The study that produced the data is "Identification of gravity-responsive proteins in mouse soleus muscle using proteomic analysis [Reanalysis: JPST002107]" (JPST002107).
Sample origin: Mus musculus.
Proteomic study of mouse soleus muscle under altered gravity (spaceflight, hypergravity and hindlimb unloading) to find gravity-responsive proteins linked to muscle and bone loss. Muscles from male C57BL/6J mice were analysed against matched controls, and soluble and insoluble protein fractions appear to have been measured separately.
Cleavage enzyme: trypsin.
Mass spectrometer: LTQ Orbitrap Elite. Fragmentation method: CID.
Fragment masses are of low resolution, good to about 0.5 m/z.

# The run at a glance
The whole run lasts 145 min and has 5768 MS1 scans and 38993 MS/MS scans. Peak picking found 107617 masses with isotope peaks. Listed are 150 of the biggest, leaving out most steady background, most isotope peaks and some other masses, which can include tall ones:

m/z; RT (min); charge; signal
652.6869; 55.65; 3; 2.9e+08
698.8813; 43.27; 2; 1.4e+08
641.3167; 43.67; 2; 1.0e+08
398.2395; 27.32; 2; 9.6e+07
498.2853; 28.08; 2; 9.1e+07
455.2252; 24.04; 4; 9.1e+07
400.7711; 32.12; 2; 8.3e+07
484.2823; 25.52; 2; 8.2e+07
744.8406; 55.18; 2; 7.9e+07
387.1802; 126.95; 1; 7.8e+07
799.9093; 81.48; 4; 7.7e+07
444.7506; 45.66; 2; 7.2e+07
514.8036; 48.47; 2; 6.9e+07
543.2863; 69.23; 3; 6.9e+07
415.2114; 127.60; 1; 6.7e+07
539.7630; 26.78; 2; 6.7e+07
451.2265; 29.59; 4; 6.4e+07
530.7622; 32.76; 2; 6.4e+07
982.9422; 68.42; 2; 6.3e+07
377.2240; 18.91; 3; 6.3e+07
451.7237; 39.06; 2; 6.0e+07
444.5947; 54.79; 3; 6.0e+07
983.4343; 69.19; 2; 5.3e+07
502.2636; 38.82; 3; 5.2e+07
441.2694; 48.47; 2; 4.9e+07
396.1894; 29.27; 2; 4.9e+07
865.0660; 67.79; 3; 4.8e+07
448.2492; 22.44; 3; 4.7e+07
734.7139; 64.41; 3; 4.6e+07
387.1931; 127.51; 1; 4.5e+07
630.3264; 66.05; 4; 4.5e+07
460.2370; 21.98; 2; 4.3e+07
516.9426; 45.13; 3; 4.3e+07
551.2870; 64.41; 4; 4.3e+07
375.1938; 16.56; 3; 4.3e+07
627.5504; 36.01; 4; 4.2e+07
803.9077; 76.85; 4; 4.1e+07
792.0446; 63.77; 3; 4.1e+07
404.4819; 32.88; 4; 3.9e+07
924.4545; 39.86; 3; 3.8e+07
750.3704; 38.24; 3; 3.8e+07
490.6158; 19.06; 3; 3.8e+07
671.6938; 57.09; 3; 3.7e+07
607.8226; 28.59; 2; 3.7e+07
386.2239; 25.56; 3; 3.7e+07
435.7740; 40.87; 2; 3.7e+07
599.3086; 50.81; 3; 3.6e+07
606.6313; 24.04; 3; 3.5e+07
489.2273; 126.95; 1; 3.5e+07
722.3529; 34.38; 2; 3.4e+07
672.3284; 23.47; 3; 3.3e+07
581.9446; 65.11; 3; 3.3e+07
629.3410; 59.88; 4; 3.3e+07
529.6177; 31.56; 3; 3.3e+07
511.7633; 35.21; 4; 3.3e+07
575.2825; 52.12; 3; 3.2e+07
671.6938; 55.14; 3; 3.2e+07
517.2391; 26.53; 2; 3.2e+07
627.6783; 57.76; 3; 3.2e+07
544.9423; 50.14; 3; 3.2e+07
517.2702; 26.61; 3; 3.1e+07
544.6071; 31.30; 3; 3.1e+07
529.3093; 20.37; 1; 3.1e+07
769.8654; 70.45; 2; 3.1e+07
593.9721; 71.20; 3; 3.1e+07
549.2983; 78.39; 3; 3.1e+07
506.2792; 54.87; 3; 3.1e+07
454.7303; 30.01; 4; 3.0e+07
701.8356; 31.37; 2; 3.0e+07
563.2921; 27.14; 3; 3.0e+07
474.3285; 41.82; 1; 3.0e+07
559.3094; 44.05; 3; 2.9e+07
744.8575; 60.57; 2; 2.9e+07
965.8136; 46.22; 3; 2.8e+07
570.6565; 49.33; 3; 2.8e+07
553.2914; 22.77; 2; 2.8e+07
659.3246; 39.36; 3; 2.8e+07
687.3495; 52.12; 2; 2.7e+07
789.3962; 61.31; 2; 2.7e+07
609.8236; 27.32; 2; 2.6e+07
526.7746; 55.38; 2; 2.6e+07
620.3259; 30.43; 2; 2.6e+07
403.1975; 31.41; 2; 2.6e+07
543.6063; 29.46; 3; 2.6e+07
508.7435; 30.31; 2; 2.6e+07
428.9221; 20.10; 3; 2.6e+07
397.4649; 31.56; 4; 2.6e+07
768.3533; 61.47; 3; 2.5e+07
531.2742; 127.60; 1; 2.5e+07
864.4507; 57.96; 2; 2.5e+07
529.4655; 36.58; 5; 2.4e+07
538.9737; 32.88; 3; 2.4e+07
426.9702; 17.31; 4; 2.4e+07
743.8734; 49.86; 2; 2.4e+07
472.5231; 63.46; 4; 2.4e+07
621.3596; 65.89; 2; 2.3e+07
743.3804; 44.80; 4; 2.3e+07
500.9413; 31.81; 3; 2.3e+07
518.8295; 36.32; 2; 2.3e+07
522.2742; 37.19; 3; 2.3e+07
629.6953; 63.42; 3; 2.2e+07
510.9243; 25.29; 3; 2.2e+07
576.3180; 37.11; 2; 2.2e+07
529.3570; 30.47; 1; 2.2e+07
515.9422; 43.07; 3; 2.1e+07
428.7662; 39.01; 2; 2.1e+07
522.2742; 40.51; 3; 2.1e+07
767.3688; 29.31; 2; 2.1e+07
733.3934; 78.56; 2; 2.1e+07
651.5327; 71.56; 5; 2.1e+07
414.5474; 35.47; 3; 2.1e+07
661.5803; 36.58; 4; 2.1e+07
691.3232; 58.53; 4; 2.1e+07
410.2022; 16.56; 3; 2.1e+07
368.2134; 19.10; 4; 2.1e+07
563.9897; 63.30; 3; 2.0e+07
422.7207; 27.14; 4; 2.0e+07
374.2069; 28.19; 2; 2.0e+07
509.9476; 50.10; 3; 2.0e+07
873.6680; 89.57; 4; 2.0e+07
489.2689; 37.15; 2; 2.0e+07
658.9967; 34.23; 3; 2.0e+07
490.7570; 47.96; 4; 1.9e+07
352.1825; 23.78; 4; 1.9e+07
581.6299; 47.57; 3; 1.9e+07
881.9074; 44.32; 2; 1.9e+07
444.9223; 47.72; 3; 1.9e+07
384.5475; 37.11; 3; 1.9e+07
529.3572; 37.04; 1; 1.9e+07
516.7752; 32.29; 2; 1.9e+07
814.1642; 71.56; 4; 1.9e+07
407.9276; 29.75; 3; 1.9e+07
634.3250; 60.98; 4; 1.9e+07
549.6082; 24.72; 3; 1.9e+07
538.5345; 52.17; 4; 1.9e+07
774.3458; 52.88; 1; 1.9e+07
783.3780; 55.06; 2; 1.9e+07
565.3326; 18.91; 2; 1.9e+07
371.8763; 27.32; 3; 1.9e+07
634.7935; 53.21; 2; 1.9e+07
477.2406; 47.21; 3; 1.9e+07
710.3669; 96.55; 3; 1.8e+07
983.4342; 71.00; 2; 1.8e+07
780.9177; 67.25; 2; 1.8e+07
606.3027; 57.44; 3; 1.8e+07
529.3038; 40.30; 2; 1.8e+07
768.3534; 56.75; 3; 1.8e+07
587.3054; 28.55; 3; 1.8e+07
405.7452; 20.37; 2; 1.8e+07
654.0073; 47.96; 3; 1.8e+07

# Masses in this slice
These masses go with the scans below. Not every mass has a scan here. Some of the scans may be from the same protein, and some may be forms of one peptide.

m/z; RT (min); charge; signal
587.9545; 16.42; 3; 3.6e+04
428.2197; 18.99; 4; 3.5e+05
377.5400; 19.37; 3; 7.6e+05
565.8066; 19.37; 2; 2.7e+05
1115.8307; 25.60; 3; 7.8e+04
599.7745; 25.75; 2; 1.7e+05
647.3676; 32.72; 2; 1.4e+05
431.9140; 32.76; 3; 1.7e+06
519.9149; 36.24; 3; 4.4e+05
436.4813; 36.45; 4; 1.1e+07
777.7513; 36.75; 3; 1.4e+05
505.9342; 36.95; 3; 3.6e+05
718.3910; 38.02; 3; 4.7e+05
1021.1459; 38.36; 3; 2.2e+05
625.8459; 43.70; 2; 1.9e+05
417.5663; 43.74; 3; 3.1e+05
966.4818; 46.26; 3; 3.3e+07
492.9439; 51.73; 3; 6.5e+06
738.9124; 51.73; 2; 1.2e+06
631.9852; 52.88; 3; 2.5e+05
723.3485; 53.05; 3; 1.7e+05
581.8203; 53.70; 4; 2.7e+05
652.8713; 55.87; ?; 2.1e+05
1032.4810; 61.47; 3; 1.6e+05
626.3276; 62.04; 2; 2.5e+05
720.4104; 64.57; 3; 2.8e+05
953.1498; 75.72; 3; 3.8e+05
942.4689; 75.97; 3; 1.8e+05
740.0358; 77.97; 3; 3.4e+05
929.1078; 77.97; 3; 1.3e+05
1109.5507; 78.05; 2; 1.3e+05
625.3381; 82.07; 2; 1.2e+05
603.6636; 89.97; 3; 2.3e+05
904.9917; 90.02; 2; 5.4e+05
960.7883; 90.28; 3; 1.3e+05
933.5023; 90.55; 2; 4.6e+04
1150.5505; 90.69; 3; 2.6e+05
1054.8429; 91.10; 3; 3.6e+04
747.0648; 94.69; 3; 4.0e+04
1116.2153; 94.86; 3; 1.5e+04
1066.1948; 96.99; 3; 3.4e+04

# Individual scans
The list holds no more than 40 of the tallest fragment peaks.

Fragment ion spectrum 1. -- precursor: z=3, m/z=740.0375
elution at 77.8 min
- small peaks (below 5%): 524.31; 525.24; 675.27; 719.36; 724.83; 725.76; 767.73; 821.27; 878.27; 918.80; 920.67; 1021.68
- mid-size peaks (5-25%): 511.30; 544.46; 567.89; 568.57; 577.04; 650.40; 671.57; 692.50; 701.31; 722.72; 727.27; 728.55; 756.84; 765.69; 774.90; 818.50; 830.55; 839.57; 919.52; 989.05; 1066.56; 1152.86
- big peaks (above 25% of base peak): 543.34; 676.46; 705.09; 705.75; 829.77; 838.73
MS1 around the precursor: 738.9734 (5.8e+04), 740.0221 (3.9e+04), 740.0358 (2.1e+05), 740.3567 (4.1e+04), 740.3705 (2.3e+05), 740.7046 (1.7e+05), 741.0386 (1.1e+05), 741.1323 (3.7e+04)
Annotation: 543.34 is y5, 671.57 is y6, 818.50 is y7, 919.52 is y8, 1066.56 is y9, 577.04 is b10^2, 650.40 is b11^2, 701.31 is b12^2, 838.73 is b14^2, 511.30 is b9-18^2, 567.89 is b10-18^2, 765.69 is b13-18^2, 829.77 is b14-18^2, 544.46 is y5 M+1, 920.67 is y8 M+1
Candidate: HQPYQLNASLFTFQPPDSK 90%

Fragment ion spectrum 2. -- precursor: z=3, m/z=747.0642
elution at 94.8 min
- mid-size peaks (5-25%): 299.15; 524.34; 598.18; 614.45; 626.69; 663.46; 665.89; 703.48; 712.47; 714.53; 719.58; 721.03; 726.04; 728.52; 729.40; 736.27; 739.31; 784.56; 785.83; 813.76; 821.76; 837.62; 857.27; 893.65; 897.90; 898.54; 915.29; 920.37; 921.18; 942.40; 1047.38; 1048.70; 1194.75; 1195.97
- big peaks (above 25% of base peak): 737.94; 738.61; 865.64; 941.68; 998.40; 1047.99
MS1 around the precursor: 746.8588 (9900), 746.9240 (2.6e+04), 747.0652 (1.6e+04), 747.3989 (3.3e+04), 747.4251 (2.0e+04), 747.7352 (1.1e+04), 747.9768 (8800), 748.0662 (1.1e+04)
Annotation: 614.45 is y6, 784.56 is y8, 1194.75 is y11, 598.18 is y11^2, 897.90 is y16^2, 941.68 is y17^2, 998.40 is y18^2, 665.89 is y18^3, 728.52 is b12^2, 813.76 is b14^2, 1047.38 is b19^2, 719.58 is b12-18^2
Candidate: MLISSE[+57.0215]DVLHSWAVPSLGLK 15%; alternatively MLISSED[+57.0215]VLHSWAVPSLGLK 15%; alternatively MLISSEDVLH[+57.0215]SWAVPSLGLK 5%
Too few site-determining ions to place the modification firmly.

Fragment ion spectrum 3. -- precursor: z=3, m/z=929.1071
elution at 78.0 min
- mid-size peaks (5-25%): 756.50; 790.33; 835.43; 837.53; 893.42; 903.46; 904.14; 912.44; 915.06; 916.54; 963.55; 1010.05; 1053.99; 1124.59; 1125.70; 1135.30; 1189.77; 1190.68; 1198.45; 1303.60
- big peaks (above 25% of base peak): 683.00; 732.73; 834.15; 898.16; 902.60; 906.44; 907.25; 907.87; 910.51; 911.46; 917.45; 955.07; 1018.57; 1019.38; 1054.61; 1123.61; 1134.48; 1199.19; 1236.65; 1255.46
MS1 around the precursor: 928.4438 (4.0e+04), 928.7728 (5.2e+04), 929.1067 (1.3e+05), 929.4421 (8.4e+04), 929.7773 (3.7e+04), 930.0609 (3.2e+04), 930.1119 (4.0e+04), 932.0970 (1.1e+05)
Annotation: 835.43 is y7, 732.73 is y12^2, 790.33 is y13^2, 834.15 is y14^2, 898.16 is y15^2, 955.07 is y16^2, 1019.38 is y17^2, 1054.61 is y18^2, 1134.48 is y19^2, 1199.19 is y20^2, 1255.46 is y21^2, 837.53 is y21^3, 911.46 is b15^2, 1010.05 is y17-18^2, 1303.60 is b11-18, 902.60 is b15-18^2
Candidate: QFLEC[+57.0215]AQNQSDVKLC[+57.0215]EGFN[+0.9840]EVLR 60%; alternatively QFLEC[+57.0215]AQN[+0.9840]QSDVKLC[+57.0215]EGFNEVLR 15%; alternatively QFLEC[+57.0215]AQNQ[+0.9840]SDVKLC[+57.0215]EGFNEVLR 10%
Too few site-determining ions to place the modification firmly.

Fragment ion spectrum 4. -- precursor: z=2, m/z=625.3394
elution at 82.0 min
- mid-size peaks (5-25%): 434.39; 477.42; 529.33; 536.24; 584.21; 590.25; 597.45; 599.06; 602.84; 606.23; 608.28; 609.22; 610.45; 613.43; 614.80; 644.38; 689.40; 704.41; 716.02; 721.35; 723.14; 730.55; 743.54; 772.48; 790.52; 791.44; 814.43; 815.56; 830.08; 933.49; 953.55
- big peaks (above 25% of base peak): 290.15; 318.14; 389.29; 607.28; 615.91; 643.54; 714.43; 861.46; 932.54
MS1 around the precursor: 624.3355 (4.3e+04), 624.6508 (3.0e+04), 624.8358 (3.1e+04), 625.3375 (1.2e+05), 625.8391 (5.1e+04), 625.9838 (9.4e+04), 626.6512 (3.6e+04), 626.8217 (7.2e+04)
Annotation: 529.33 is y5, 643.54 is y6, 714.43 is y7, 861.46 is y8, 932.54 is y9, 318.14 is b2, 389.29 is b3, 536.24 is b4, 607.28 is b5, 721.35 is b6, 704.41 is b6-17, 290.15 is a2, 608.28 is b5 M+1, 644.38 is y6 M+1, 933.49 is y9 M+1
Candidate: [+57.0215]-FLAFANPLSGR 70%

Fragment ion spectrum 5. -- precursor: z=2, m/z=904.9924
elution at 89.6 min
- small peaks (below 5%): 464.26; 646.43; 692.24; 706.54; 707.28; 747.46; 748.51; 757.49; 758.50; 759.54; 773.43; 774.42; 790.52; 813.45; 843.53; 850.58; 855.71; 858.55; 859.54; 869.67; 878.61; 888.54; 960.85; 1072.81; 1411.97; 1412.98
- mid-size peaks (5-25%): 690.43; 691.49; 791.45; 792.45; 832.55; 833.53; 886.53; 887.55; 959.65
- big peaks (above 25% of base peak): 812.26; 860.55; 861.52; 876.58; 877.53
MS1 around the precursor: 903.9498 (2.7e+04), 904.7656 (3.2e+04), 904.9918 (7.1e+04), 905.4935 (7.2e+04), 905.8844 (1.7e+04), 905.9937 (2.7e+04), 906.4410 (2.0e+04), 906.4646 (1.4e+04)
Annotation: 646.43 is y6, 759.54 is y7, 959.65 is y9, 1072.81 is y10, 1411.97 is y13, 706.54 is y13^2, 812.26 is y15^2, 850.58 is b8, 832.55 is b8-18, 960.85 is y9 M+1, 1412.98 is y13 M+1
Candidate: VSPNPELLSLLQNAEGK 90%

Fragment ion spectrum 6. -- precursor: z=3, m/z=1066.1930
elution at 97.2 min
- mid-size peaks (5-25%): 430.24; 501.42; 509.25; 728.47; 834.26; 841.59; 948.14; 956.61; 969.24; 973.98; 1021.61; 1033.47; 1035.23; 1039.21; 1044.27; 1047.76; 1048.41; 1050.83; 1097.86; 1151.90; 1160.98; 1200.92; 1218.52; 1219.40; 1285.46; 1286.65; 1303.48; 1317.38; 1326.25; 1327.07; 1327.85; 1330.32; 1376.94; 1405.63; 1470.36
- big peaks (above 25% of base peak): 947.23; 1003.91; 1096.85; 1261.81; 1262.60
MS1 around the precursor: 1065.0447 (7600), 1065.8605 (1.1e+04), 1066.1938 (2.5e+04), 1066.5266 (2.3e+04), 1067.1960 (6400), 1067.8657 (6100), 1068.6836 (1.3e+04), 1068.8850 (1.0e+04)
Annotation: 430.24 is y4, 501.42 is y5, 728.47 is y7, 841.59 is y8, 956.61 is y9, 947.23 is y17^2, 1003.91 is y18^2, 1160.98 is y21^2, 1218.52 is y22^2, 1261.81 is y23^2, 1326.25 is y24^2, 1376.94 is y25^2, 1405.63 is y26^2, 1303.48 is b12, 1317.38 is y24-18^2, 1044.27 is b10-18, 1285.46 is b12-18, 1047.76 is b19-18^2, 1286.65 is b12-18 M+1
Candidate: EQEGTESDEGQLPQVLEELKDLQVAPGTR with an M+1 precursor 60%; alternatively EQEGTESDEGQLPQ[+0.9840]VLEELKDLQVAPGTR 25%
A deamidated peptide is hard to tell from a heavier isotope of the unmodified one.

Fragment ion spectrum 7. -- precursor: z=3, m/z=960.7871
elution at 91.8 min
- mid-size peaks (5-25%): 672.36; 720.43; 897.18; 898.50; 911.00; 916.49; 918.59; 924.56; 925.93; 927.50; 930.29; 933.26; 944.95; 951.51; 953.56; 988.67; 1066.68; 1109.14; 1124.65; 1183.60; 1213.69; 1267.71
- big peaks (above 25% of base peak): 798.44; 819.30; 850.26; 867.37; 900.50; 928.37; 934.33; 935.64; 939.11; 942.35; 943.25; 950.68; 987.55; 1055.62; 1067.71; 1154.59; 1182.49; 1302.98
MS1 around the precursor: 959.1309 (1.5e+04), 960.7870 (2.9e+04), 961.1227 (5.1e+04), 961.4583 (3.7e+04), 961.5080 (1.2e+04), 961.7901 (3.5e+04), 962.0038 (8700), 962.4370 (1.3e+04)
Annotation: 900.50 is y8, 987.55 is y9, 850.26 is y16^2, 934.33 is y18^2, 1213.69 is y23^2, 867.37 is b8, 1182.49 is b11, 819.30 is b15^2, 916.49 is b9-98, 928.37 is parent-98^3, 988.67 is y9 M+1, 1183.60 is b11 M+1
Candidate: SVTS[+79.9663]PISDFPAPPPYSAVSPPPEAFSR 40%; alternatively S[+79.9663]VTSPISDFPAPPPYSAVSPPPEAFSR 5%; alternatively SVTSPIS[+79.9663]DFPAPPPYSAVSPPPEAFSR 5%
Too few site-determining ions to place the modification firmly.

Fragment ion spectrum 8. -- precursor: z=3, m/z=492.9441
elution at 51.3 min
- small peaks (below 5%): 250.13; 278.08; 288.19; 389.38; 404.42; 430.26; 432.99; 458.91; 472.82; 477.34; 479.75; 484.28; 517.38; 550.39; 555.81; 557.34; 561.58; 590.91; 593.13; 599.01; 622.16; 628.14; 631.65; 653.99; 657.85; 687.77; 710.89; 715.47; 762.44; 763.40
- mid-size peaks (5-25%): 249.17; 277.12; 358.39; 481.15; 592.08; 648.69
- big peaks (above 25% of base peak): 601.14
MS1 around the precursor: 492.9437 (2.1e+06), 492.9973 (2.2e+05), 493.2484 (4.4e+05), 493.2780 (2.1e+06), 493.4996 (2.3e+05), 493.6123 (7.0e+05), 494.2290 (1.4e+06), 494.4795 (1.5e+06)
Annotation: 358.39 is y6^2, 601.14 is y10^2, 657.85 is y11^2, 277.12 is b2, 481.15 is b8^2, 592.08 is y10-18^2, 249.17 is a2
Candidate: YLSERIPTLQTR 99%

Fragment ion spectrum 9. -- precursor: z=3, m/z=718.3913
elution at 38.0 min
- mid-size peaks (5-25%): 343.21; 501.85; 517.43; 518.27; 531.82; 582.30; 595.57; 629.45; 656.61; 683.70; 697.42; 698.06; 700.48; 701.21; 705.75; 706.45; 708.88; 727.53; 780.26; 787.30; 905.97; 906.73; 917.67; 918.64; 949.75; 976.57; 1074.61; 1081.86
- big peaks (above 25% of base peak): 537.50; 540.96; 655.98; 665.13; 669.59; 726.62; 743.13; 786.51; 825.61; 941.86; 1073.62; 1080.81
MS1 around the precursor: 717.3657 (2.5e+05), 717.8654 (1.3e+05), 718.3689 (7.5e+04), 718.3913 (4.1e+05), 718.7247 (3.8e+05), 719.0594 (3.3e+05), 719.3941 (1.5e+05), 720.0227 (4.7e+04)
Annotation: 669.59 is y7, 726.62 is y8, 825.61 is y9, 1080.81 is y12, 540.96 is y12^2, 780.26 is y18^2, 595.57 is b6, 537.50 is b12^2, 629.45 is b14^2, 665.13 is b15^2, 743.13 is b17^2, 786.51 is b18^2, 941.86 is b22^2, 705.75 is b16-18^2, 727.53 is y8 M+1, 1081.86 is y12 M+1
Candidate: RAPAAQPPAAAAPSAVGSPAAAPR 90%

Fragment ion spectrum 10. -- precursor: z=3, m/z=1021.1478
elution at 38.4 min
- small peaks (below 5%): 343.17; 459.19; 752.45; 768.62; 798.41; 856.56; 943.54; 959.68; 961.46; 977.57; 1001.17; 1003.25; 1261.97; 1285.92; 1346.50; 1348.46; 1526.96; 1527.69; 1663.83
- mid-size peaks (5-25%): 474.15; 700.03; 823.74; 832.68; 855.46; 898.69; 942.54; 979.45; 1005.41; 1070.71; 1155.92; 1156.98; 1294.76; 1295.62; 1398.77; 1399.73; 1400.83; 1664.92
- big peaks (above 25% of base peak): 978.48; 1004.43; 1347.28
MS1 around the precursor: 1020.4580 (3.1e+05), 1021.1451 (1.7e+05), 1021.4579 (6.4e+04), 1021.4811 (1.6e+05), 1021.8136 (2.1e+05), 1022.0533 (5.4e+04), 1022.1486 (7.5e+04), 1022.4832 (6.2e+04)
Annotation: none
Candidate: unidentified

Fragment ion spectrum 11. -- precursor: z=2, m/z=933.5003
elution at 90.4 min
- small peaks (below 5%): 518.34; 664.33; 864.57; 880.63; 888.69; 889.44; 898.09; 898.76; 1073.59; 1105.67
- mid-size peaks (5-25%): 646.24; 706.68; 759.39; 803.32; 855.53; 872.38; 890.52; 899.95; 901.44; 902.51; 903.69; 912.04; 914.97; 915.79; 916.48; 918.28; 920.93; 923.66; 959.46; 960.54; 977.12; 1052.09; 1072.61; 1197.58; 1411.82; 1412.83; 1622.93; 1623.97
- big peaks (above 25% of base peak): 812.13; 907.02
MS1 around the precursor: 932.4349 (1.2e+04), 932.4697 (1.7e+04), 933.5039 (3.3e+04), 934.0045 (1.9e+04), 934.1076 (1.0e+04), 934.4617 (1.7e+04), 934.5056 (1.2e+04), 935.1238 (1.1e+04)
Relative to scan 5, this peptide measures about 57.02 Da heavier. The peaks in common include that scan's y6, y7, y9, y10, y13, y13^2 and y15^2.
Annotation: 518.34 is y5, 646.24 is y6, 759.39 is y7, 872.38 is y8, 959.46 is y9, 1072.61 is y10, 1411.82 is y13, 706.68 is y13^2, 1622.93 is y15, 812.13 is y15^2, 664.33 is b6-17, 890.52 is b8-17, 960.54 is y9 M+1, 1073.59 is y10 M+1, 1412.83 is y13 M+1, 1623.97 is y15 M+1
Candidate: [+57.0215]-VSPNPELLSLLQNAEGK 70%

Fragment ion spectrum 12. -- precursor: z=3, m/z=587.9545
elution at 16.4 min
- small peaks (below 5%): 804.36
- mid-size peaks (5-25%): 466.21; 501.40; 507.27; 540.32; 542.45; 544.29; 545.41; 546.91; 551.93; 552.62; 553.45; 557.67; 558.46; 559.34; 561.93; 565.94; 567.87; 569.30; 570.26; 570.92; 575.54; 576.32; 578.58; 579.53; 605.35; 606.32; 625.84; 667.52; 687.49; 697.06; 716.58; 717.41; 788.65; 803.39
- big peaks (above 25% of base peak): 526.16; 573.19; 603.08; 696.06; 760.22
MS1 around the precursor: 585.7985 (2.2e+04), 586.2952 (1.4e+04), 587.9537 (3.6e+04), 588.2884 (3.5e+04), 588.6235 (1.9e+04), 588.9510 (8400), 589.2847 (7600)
Annotation: 605.35 is y6, 552.62 is y11^2, 603.08 is y12^2, 667.52 is y13^2, 696.06 is y14^2, 760.22 is y15^2, 507.27 is y15^3, 558.46 is b5, 716.58 is b7, 579.53 is b11^2, 606.32 is y6 M+1
Candidate: [+57.0215]-GEKGETGLRGDTGNTGR 25%; alternatively GEK[+57.0215]GETGLRGDTGNTGR 5%; alternatively GE[+57.0215]KGETGLRGDTGNTGR 5%
Too few site-determining ions to place the modification firmly.

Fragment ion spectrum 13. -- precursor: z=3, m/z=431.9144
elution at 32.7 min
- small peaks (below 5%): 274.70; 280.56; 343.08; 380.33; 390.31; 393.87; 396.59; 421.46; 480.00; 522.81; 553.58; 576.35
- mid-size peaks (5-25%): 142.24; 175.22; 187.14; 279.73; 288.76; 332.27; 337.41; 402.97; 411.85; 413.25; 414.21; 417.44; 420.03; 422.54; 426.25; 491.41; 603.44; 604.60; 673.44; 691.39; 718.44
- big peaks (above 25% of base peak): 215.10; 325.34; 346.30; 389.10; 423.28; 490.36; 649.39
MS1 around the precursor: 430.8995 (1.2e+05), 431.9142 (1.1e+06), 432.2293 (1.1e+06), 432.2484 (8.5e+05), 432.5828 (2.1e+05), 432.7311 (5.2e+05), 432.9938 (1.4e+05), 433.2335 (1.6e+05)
Annotation: 175.22 is y1, 389.10 is y3, 490.36 is y4, 603.44 is y5, 718.44 is y6, 413.25 is b3, 576.35 is b4, 288.76 is b4^2, 691.39 is b5, 346.30 is b5^2, 402.97 is b6^2, 279.73 is b4-18^2, 673.44 is b5-18, 414.21 is b3 M+1, 491.41 is y4 M+1, 604.60 is y5 M+1
Candidate: RQKYDITTLR 99%

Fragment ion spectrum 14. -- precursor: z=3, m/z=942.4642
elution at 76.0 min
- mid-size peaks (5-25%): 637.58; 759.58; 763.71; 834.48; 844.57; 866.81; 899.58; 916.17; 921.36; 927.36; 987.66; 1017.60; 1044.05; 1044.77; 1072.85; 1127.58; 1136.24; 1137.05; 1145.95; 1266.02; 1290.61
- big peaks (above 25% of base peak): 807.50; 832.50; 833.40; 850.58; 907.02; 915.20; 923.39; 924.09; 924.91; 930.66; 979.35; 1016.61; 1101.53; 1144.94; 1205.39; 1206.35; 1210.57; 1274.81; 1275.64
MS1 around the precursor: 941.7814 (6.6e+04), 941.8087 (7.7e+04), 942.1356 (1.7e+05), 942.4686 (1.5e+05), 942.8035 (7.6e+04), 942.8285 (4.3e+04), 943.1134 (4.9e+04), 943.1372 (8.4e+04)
Annotation: 832.50 is y7, 1016.61 is y9, 1274.81 is y11, 924.09 is y16^2, 1044.77 is y18^2, 1101.53 is y19^2, 1144.94 is y20^2, 1210.57 is y21^2, 850.58 is y22^3, 899.58 is y23^3, 979.35 is b8, 1127.58 is y10-18, 1136.24 is y20-18^2, 1290.61 is b11-17, 807.50 is y21^3 or y14-18^2, 833.40 is y7 M+1, 1017.60 is y9 M+1, 1275.64 is y11 M+1
Candidate: EFEMSNLQSKIEDEQ[+0.9840]ALGMQLQKK 45%; alternatively EFEMSN[+0.9840]LQSKIEDEQALGMQLQKK 15%; alternatively EFEMSNLQSKIEDEQALGMQLQKK with an M+1 precursor 10%; alternatively EFEMSNLQSKIEDEQALGMQLQ[+0.9840]KK 10%

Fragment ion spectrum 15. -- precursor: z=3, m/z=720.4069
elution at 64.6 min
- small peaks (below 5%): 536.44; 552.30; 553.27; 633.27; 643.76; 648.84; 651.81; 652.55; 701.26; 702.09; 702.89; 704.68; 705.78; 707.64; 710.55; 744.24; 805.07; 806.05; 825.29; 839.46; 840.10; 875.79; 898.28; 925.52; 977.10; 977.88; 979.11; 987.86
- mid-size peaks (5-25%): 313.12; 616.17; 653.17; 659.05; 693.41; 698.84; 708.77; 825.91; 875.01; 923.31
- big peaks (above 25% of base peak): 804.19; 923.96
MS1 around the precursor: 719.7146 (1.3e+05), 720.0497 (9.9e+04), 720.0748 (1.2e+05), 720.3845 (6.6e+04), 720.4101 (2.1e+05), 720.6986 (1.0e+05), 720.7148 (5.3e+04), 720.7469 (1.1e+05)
Annotation: 804.19 is y16^2, 840.10 is y17^2, 923.96 is y19^2, 659.05 is y20^3, 313.12 is b3, 552.30 is b6, 653.17 is y20-18^3, 553.27 is b6 M+1
Candidate: IAQPAAPPARPASALN[+0.9840]LAGPFK 20%; alternatively IAQ[+0.9840]PAAPPARPASALNLAGPFK 5%
Too few site-determining ions to place the modification firmly.

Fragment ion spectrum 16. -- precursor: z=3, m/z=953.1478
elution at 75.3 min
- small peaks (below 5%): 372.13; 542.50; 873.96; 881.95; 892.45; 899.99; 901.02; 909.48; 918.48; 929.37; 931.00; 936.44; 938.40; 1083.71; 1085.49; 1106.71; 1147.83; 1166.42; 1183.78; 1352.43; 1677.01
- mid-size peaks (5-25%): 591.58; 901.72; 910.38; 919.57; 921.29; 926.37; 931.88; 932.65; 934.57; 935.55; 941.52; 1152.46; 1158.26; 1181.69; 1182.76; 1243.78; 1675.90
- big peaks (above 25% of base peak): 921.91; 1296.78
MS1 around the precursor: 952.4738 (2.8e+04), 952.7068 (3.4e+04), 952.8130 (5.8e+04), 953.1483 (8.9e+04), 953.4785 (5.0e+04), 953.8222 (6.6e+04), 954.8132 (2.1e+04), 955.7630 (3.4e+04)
Annotation: 372.13 is y3, 542.50 is y5, 1181.69 is y11, 591.58 is y11^2, 909.48 is y16^2, 1166.42 is y21^2, 1152.46 is b10, 1675.90 is b14, 1158.26 is b20^2, 934.57 is b8-18, 926.37 is b16-18^2, 935.55 is b16^2 or b8-17, 1182.76 is y11 M+1, 1677.01 is b14 M+1
Candidate: HQPYQLNASLFTFQPPDSKDGLPQK with an M+1 precursor 30%; alternatively HQPYQLN[+0.9840]ASLFTFQPPDSKDGLPQK 25%; alternatively HQPYQ[+0.9840]LNASLFTFQPPDSKDGLPQK 10%; alternatively HQPYQLNASLFTFQ[+0.9840]PPDSKDGLPQK 5%

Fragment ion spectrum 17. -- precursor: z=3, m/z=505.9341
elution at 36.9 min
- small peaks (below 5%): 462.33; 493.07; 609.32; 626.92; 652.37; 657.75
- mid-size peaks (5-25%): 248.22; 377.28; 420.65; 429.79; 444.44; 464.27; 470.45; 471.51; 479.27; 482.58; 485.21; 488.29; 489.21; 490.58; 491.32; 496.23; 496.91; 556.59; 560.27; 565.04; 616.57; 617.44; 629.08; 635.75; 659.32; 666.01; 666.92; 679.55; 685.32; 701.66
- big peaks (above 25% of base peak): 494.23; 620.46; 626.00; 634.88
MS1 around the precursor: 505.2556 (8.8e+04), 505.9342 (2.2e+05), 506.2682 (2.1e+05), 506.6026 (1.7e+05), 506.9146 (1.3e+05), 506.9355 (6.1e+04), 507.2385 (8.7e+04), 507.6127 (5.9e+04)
Annotation: 248.22 is y2, 652.37 is y5, 565.04 is y9^2, 629.08 is y10^2, 679.55 is y11^2, 485.21 is b5, 634.88 is b11^2, 488.29 is y4-17, 626.00 is b11-18^2, 489.21 is y4-17 M+1
Candidate: GTTKPMFTFKETK 99%

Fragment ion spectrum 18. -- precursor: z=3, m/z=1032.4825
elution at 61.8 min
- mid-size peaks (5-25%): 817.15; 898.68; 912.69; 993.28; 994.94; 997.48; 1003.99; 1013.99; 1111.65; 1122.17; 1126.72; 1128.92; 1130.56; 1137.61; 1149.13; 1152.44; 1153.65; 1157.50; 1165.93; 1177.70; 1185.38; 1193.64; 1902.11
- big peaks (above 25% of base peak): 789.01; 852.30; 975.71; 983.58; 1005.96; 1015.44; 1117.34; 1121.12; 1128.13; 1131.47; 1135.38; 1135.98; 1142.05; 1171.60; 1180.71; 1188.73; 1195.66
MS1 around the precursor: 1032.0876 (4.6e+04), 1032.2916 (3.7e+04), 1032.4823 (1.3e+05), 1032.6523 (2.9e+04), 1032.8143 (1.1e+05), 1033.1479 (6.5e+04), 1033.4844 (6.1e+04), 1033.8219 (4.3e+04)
Annotation: 1117.34 is b11, 1130.56 is y11-17
Candidate: RTC[+57.0215]AIGDGGNDVSM[+15.9949]IQAADC[+57.0215]GIGIEGKEGK 15%; alternatively VPSPPMAAGDSGESTMAQRGSSAPEFSQGTR with an M+2 precursor 15%
The evidence is split between these peptides.

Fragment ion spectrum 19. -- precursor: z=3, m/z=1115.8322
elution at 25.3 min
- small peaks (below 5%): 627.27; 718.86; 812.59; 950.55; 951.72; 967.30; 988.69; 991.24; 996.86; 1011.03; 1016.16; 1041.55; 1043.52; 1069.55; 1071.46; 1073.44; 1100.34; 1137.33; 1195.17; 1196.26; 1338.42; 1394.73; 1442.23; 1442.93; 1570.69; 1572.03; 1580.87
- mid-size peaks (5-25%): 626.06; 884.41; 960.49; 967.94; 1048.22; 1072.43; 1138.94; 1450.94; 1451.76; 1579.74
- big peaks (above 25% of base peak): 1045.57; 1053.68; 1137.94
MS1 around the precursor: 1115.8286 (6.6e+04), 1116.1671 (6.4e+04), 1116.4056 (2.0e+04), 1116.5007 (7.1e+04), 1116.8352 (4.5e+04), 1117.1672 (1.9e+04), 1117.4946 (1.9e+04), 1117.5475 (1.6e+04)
Annotation: 950.55 is y10, 626.06 is y13^2, 967.94 is y20^2, 1137.94 is y24^2, 1195.17 is y25^2, 1442.93 is y31^2, 991.24 is y32^3, 1072.43 is b12, 1048.22 is y34^3 or b23^2, 951.72 is y10 M+1, 1073.44 is b12 M+1
Candidate: GM[+15.9949]P[+15.9949]GSP[+15.9949]GGPGNDGKPGP[+15.9949]P[+15.9949]GSQGESGRP[+15.9949]GPP[+15.9949]GPSGPR 20%; alternatively GMP[+15.9949]GSP[+15.9949]GGP[+15.9949]GNDGKPGP[+15.9949]P[+15.9949]GSQGESGRP[+15.9949]GP[+15.9949]PGPSGPR 10%
Too few site-determining ions to place the modification firmly.

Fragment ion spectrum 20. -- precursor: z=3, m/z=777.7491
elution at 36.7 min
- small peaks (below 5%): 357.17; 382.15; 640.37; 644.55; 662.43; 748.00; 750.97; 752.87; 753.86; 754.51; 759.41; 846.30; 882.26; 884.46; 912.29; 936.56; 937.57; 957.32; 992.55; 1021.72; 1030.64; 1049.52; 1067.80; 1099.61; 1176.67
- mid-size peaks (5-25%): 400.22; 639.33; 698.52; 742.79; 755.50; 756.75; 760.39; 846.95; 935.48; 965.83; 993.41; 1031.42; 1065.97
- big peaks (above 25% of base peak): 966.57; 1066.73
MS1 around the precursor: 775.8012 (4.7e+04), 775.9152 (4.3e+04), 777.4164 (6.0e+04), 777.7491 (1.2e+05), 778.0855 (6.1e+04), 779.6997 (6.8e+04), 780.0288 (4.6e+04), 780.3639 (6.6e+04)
Annotation: 755.50 is y7, 884.46 is y8, 1099.61 is y10, 698.52 is y13^2, 846.95 is y16^2, 966.57 is y19^2, 1066.73 is y21^2, 400.22 is b4, 639.33 is b7, 935.48 is b19^2, 1049.52 is b21^2, 382.15 is b4-18
Candidate: AKAEPAAPQ[+0.9840]APAKSQEPPVDLSK 75%; alternatively AKAEPAAPQAPAKSQEPPVDLSK with an M+1 precursor 10%
A deamidated peptide is hard to tell from a heavier isotope of the unmodified one.

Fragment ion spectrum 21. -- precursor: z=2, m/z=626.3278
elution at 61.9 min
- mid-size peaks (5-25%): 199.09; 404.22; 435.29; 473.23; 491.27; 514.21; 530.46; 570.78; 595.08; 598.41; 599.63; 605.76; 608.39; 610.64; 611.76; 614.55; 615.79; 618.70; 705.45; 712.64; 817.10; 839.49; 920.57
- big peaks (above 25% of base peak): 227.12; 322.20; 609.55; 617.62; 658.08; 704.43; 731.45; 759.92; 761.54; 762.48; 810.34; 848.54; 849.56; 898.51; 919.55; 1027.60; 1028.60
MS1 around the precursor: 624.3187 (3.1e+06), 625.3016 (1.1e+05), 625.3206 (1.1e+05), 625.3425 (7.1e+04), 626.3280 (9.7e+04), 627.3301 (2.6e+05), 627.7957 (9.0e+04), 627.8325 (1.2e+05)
Annotation: 322.20 is y2, 435.29 is y3, 704.43 is y6, 761.54 is y7, 848.54 is y8, 919.55 is y9, 404.22 is b5, 491.27 is b6, 473.23 is b6-18, 617.62 is parent-18^2, 705.45 is y6 M+1, 849.56 is y8 M+1
Candidate: FGGAASGPTALFR 99%

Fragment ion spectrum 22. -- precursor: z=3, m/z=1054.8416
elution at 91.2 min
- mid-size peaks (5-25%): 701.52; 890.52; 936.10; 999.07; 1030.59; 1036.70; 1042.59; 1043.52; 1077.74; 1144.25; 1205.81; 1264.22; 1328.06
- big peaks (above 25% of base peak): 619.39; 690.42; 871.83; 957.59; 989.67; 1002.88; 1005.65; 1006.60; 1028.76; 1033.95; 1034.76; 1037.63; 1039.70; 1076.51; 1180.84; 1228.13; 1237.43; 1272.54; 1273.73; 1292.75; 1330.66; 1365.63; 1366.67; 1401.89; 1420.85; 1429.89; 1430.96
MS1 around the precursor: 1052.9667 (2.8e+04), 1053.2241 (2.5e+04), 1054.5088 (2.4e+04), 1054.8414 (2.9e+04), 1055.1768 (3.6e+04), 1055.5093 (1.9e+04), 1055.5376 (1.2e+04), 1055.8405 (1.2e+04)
Annotation: 619.39 is y5, 690.42 is y6, 890.52 is y8, 1005.65 is y9, 1076.51 is y10, 1205.81 is y11, 1292.75 is y12, 1430.96 is y25^2, 1401.89 is b12, 701.52 is b12^2, 871.83 is b15^2, 1272.54 is b23^2, 1365.63 is b25^2, 1429.89 is b26^2, 1420.85 is y13 or b26-18^2, 1006.60 is y9 M+1
Candidate: MVALMQEKNDLQLQVQSEADSLADAEER with an M+1 precursor 50%; alternatively MVALMQEKNDLQLQ[+0.9840]VQSEADSLADAEER 15%; alternatively MVALMQEKN[+0.9840]DLQLQVQSEADSLADAEER 10%; alternatively MVALMQEKNDLQ[+0.9840]LQVQSEADSLADAEER 5%

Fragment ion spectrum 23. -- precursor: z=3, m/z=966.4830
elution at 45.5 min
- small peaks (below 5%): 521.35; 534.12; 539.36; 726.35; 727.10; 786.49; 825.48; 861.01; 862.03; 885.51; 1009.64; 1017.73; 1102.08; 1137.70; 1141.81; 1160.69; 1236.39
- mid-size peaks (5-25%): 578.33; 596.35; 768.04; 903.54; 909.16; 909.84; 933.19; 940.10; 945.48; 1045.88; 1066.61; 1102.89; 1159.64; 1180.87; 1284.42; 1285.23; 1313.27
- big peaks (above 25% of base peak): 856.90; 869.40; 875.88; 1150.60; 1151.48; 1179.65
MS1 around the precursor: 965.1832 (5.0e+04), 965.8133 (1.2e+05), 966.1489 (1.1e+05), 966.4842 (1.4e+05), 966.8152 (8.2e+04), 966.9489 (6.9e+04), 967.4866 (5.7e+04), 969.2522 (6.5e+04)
Annotation: 1102.89 is y25^2, 1151.48 is y26^2, 768.04 is y26^3, 1179.65 is y27^2, 909.84 is y31^3, 539.36 is b6, 596.35 is b7, 578.33 is b7-18
Candidate: GLTGPIGPPGPAGAN[+0.9840]GEKGEVGPPGPSGSTGAR 55%

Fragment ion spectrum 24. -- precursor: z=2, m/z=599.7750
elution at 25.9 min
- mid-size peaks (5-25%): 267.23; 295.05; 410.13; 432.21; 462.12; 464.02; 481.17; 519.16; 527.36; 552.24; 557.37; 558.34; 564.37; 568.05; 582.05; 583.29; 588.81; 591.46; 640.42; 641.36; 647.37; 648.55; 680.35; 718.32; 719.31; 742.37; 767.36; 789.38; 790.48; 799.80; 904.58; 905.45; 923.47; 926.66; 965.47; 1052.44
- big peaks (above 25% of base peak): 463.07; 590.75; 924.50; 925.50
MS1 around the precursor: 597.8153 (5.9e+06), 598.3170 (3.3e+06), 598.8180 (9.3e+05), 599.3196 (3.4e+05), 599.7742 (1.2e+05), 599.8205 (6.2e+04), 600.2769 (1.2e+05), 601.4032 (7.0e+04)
Annotation: 432.21 is y4, 519.16 is y5, 647.37 is y6, 718.32 is y7, 789.38 is y8, 904.58 is y9, 295.05 is b2, 410.13 is b3, 481.17 is b4, 552.24 is b5, 680.35 is b6, 767.36 is b7, 965.47 is b9, 1052.44 is b10, 463.07 is b4-18, 267.23 is a2, 590.75 is parent-18^2, 464.02 is b4-18 M+1, 648.55 is y6 M+1, 719.31 is y7 M+1, 790.48 is y8 M+1, 905.45 is y9 M+1
Candidate: M[+15.9949]FDAAKSPTSQ 99%

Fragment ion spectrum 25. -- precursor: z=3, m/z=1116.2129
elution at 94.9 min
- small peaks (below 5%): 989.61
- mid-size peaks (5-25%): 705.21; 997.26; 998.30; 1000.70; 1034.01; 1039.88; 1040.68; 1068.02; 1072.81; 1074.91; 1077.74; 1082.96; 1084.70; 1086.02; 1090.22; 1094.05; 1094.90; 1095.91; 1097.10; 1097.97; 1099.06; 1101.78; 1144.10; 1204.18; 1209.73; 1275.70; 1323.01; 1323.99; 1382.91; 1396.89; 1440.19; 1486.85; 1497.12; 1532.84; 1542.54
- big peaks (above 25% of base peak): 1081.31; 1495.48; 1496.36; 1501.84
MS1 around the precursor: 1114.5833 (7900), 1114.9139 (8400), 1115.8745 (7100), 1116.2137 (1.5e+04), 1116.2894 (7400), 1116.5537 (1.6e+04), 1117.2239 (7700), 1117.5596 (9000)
Annotation: 1094.05 is y19^2, 1382.91 is y24^2, 1495.48 is y26^2, 1275.70 is b11, 1034.01 is b18^2, 1323.01 is y23-18^2, 1486.85 is y26-18^2
Candidate: DLKPETDYVVN[+0.9840]VYSVVEDEYSEPLKGTEK 25%; alternatively DLKPETDYVVNVYSVVEDEYSEPLKGTEK with an M+1 precursor 20%
A deamidated peptide is hard to tell from a heavier isotope of the unmodified one.

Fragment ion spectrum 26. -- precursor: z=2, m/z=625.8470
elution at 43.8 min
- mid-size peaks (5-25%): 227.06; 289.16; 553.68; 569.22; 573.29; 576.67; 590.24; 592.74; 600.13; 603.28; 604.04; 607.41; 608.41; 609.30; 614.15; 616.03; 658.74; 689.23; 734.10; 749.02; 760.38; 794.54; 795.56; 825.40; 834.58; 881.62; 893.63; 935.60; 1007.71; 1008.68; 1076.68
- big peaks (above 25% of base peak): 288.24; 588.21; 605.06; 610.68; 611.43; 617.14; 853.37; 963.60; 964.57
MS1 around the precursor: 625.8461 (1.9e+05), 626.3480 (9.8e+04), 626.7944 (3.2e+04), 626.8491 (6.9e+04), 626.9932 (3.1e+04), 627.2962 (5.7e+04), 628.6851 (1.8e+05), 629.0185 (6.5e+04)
Annotation: 288.24 is y2, 794.54 is y6, 893.63 is y7, 1007.71 is y8, 834.58 is b7, 963.60 is b8, 1076.68 is b9, 603.28 is b5-17, 935.60 is a8, 617.14 is parent-18^2, 795.56 is y6 M+1, 1008.68 is y8 M+1
Candidate: SRNVYTLEIR 99%

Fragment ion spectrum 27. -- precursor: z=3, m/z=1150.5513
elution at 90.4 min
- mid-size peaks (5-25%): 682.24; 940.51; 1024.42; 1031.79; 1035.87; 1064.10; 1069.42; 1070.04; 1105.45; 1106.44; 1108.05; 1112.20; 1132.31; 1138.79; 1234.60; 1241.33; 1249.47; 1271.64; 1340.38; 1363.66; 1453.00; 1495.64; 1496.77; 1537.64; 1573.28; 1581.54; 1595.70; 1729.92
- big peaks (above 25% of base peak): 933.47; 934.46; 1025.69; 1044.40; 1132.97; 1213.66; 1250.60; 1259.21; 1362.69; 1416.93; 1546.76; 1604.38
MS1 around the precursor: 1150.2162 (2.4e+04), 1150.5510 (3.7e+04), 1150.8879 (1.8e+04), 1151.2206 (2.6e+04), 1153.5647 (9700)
Annotation: none
Candidate: unidentified

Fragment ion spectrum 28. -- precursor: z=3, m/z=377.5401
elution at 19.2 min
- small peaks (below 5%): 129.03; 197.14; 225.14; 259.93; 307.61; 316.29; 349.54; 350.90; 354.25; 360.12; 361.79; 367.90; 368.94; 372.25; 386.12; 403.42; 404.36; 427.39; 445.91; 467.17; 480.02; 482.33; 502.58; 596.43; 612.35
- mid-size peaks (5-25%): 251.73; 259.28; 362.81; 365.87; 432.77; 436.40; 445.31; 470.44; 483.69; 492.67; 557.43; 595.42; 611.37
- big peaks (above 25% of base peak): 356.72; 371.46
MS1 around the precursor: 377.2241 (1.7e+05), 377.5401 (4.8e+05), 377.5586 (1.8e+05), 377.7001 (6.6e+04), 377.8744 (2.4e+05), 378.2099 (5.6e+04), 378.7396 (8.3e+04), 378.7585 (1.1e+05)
Annotation: 259.28 is y4^2
Candidate: KELQDLEQK 95%

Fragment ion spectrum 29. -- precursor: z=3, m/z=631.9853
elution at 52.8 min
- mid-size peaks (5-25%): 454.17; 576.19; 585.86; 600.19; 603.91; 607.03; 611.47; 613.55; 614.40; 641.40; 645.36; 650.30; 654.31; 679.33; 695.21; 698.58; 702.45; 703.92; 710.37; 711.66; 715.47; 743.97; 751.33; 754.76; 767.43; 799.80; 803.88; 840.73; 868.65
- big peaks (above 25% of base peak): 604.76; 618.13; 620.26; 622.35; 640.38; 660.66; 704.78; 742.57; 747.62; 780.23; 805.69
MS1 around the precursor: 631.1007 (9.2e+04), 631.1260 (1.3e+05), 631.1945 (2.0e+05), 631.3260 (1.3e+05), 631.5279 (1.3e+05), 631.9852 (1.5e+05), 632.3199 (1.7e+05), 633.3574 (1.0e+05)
Annotation: 650.30 is y6, 751.33 is y7, 603.91 is y11^2, 654.31 is y12^2, 703.92 is y13^2, 803.88 is y15^2, 868.65 is y16^2
Candidate: GTEVTVTIDKVTSEDSGR 90%

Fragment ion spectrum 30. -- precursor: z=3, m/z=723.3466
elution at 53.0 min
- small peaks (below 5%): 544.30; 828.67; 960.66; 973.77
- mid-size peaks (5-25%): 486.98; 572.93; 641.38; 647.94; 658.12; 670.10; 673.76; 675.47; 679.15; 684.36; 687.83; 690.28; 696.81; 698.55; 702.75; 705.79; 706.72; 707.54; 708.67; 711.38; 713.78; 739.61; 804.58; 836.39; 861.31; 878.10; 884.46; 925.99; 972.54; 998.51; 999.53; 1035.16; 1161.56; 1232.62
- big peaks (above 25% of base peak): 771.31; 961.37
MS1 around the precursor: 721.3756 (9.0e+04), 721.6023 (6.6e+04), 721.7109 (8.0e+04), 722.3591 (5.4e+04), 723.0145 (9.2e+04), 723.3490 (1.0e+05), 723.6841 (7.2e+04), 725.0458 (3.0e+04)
Annotation: 972.54 is y9, 486.98 is y9^2, 572.93 is y11^2, 658.12 is y13^2, 739.61 is y14^2, 861.31 is y16^2, 925.99 is y17^2, 961.37 is y18^2, 641.38 is y18^3, 1035.16 is y19^2, 836.39 is b7-18
Candidate: VFAEN[+0.9840]EYGIGDPGETRDAVK 60%; alternatively VFAENEYGIGDPGETRDAVK with an M+1 precursor 5%

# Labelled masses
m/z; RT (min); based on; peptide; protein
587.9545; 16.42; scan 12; [+57.0215]-GEKGETGLRGDTGNTGR (only a guess); Col1a2, if the peptide is right
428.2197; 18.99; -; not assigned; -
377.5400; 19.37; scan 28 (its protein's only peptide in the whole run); KELQDLEQK; Gsdma3 (rests on one peptide)
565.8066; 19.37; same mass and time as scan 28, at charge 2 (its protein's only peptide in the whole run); KELQDLEQK; Gsdma3 (rests on one peptide)
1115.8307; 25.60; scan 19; GM[+15.9949]P[+15.9949]GSP[+15.9949]GGPGNDGKPGP[+15.9949]P[+15.9949]GSQGESGRP[+15.9949]GPP[+15.9949]GPSGPR (only a guess); Col3a1, if the peptide is right
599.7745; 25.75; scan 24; M[+15.9949]FDAAKSPTSQ; Tnni1
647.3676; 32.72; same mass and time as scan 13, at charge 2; RQKYDITTLR; Tnnt3
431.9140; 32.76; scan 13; RQKYDITTLR; Tnnt3
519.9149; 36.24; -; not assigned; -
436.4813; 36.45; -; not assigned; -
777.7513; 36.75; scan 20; AKAEPAAPQ[+0.9840]APAKSQEPPVDLSK (uncertain); Myl6b, if the peptide is right
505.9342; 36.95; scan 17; GTTKPMFTFKETK; Synpo2
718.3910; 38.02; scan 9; RAPAAQPPAAAAPSAVGSPAAAPR; Chchd2
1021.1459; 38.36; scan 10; not assigned; -
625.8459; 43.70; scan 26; SRNVYTLEIR; Ttn
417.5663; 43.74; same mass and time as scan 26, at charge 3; SRNVYTLEIR; Ttn
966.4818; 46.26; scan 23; GLTGPIGPPGPAGAN[+0.9840]GEKGEVGPPGPSGSTGAR (uncertain); Col2a1, if the peptide is right
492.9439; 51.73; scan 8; YLSERIPTLQTR; Tnni1
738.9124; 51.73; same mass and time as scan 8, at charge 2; YLSERIPTLQTR; Tnni1
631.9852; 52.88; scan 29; GTEVTVTIDKVTSEDSGR; Myom3
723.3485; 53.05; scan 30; VFAEN[+0.9840]EYGIGDPGETRDAVK (uncertain); Ttn, if the peptide is right
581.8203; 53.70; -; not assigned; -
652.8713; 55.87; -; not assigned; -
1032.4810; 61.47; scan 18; RTC[+57.0215]AIGDGGNDVSM[+15.9949]IQAADC[+57.0215]GIGIEGKEGK (only a guess); -
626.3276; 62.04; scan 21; FGGAASGPTALFR; Smtnl1
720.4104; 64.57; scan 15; IAQPAAPPARPASALN[+0.9840]LAGPFK (only a guess); Synpo2, if the peptide is right
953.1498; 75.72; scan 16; HQPYQLNASLFTFQPPDSKDGLPQK with an M+1 precursor (only a guess); Synpo2, if the peptide is right
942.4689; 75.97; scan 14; EFEMSNLQSKIEDEQ[+0.9840]ALGMQLQKK (only a guess); Myh1 (or a close relative), if the peptide is right
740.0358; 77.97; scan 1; HQPYQLNASLFTFQPPDSK; Synpo2
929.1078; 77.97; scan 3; QFLEC[+57.0215]AQNQSDVKLC[+57.0215]EGFN[+0.9840]EVLR (site uncertain); Chchd2
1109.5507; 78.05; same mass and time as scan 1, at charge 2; HQPYQLNASLFTFQPPDSK; Synpo2
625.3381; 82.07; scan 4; [+57.0215]-FLAFANPLSGR (uncertain); Myoz2, if the peptide is right
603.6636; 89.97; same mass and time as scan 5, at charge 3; VSPNPELLSLLQNAEGK; Synpo2
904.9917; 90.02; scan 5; VSPNPELLSLLQNAEGK; Synpo2
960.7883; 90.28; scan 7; SVTS[+79.9663]PISDFPAPPPYSAVSPPPEAFSR (only a guess); Synpo2, if the peptide is right
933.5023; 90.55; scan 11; [+57.0215]-VSPNPELLSLLQNAEGK (uncertain); Synpo2, if the peptide is right
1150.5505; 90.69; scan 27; not assigned; -
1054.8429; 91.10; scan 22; MVALMQEKNDLQLQVQSEADSLADAEER with an M+1 precursor (modification uncertain); Myh1
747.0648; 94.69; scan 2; MLISSE[+57.0215]DVLHSWAVPSLGLK (only a guess); Mtco2, if the peptide is right
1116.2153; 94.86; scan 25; DLKPETDYVVN[+0.9840]VYSVVEDEYSEPLKGTEK (only a guess); Col12a1, if the peptide is right
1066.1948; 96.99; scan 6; EQEGTESDEGQLPQVLEELKDLQVAPGTR with an M+1 precursor (uncertain); Obscn

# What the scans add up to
- Scans 1, 5 and 17: 3 peptides of Synaptopodin-2 (Synpo2, Q91YE8). These scans cover residues 683-712 and 960-978 of its 1087 residues. Scans 7, 11, 15 and 16 may belong here too.
- Scans 3 and 9: 2 peptides of Coiled-coil-helix-coiled-coil-helix domain-containing protein 2 (Chchd2, Q9D1L0). These scans cover residues 28-51 and 122-144 of its 153 residues.
- Scans 8 and 24: 2 peptides of Troponin I, slow skeletal muscle (Tnni1, Q9WUZ5). These scans cover residues 44-55 and 177-187 of its 187 residues.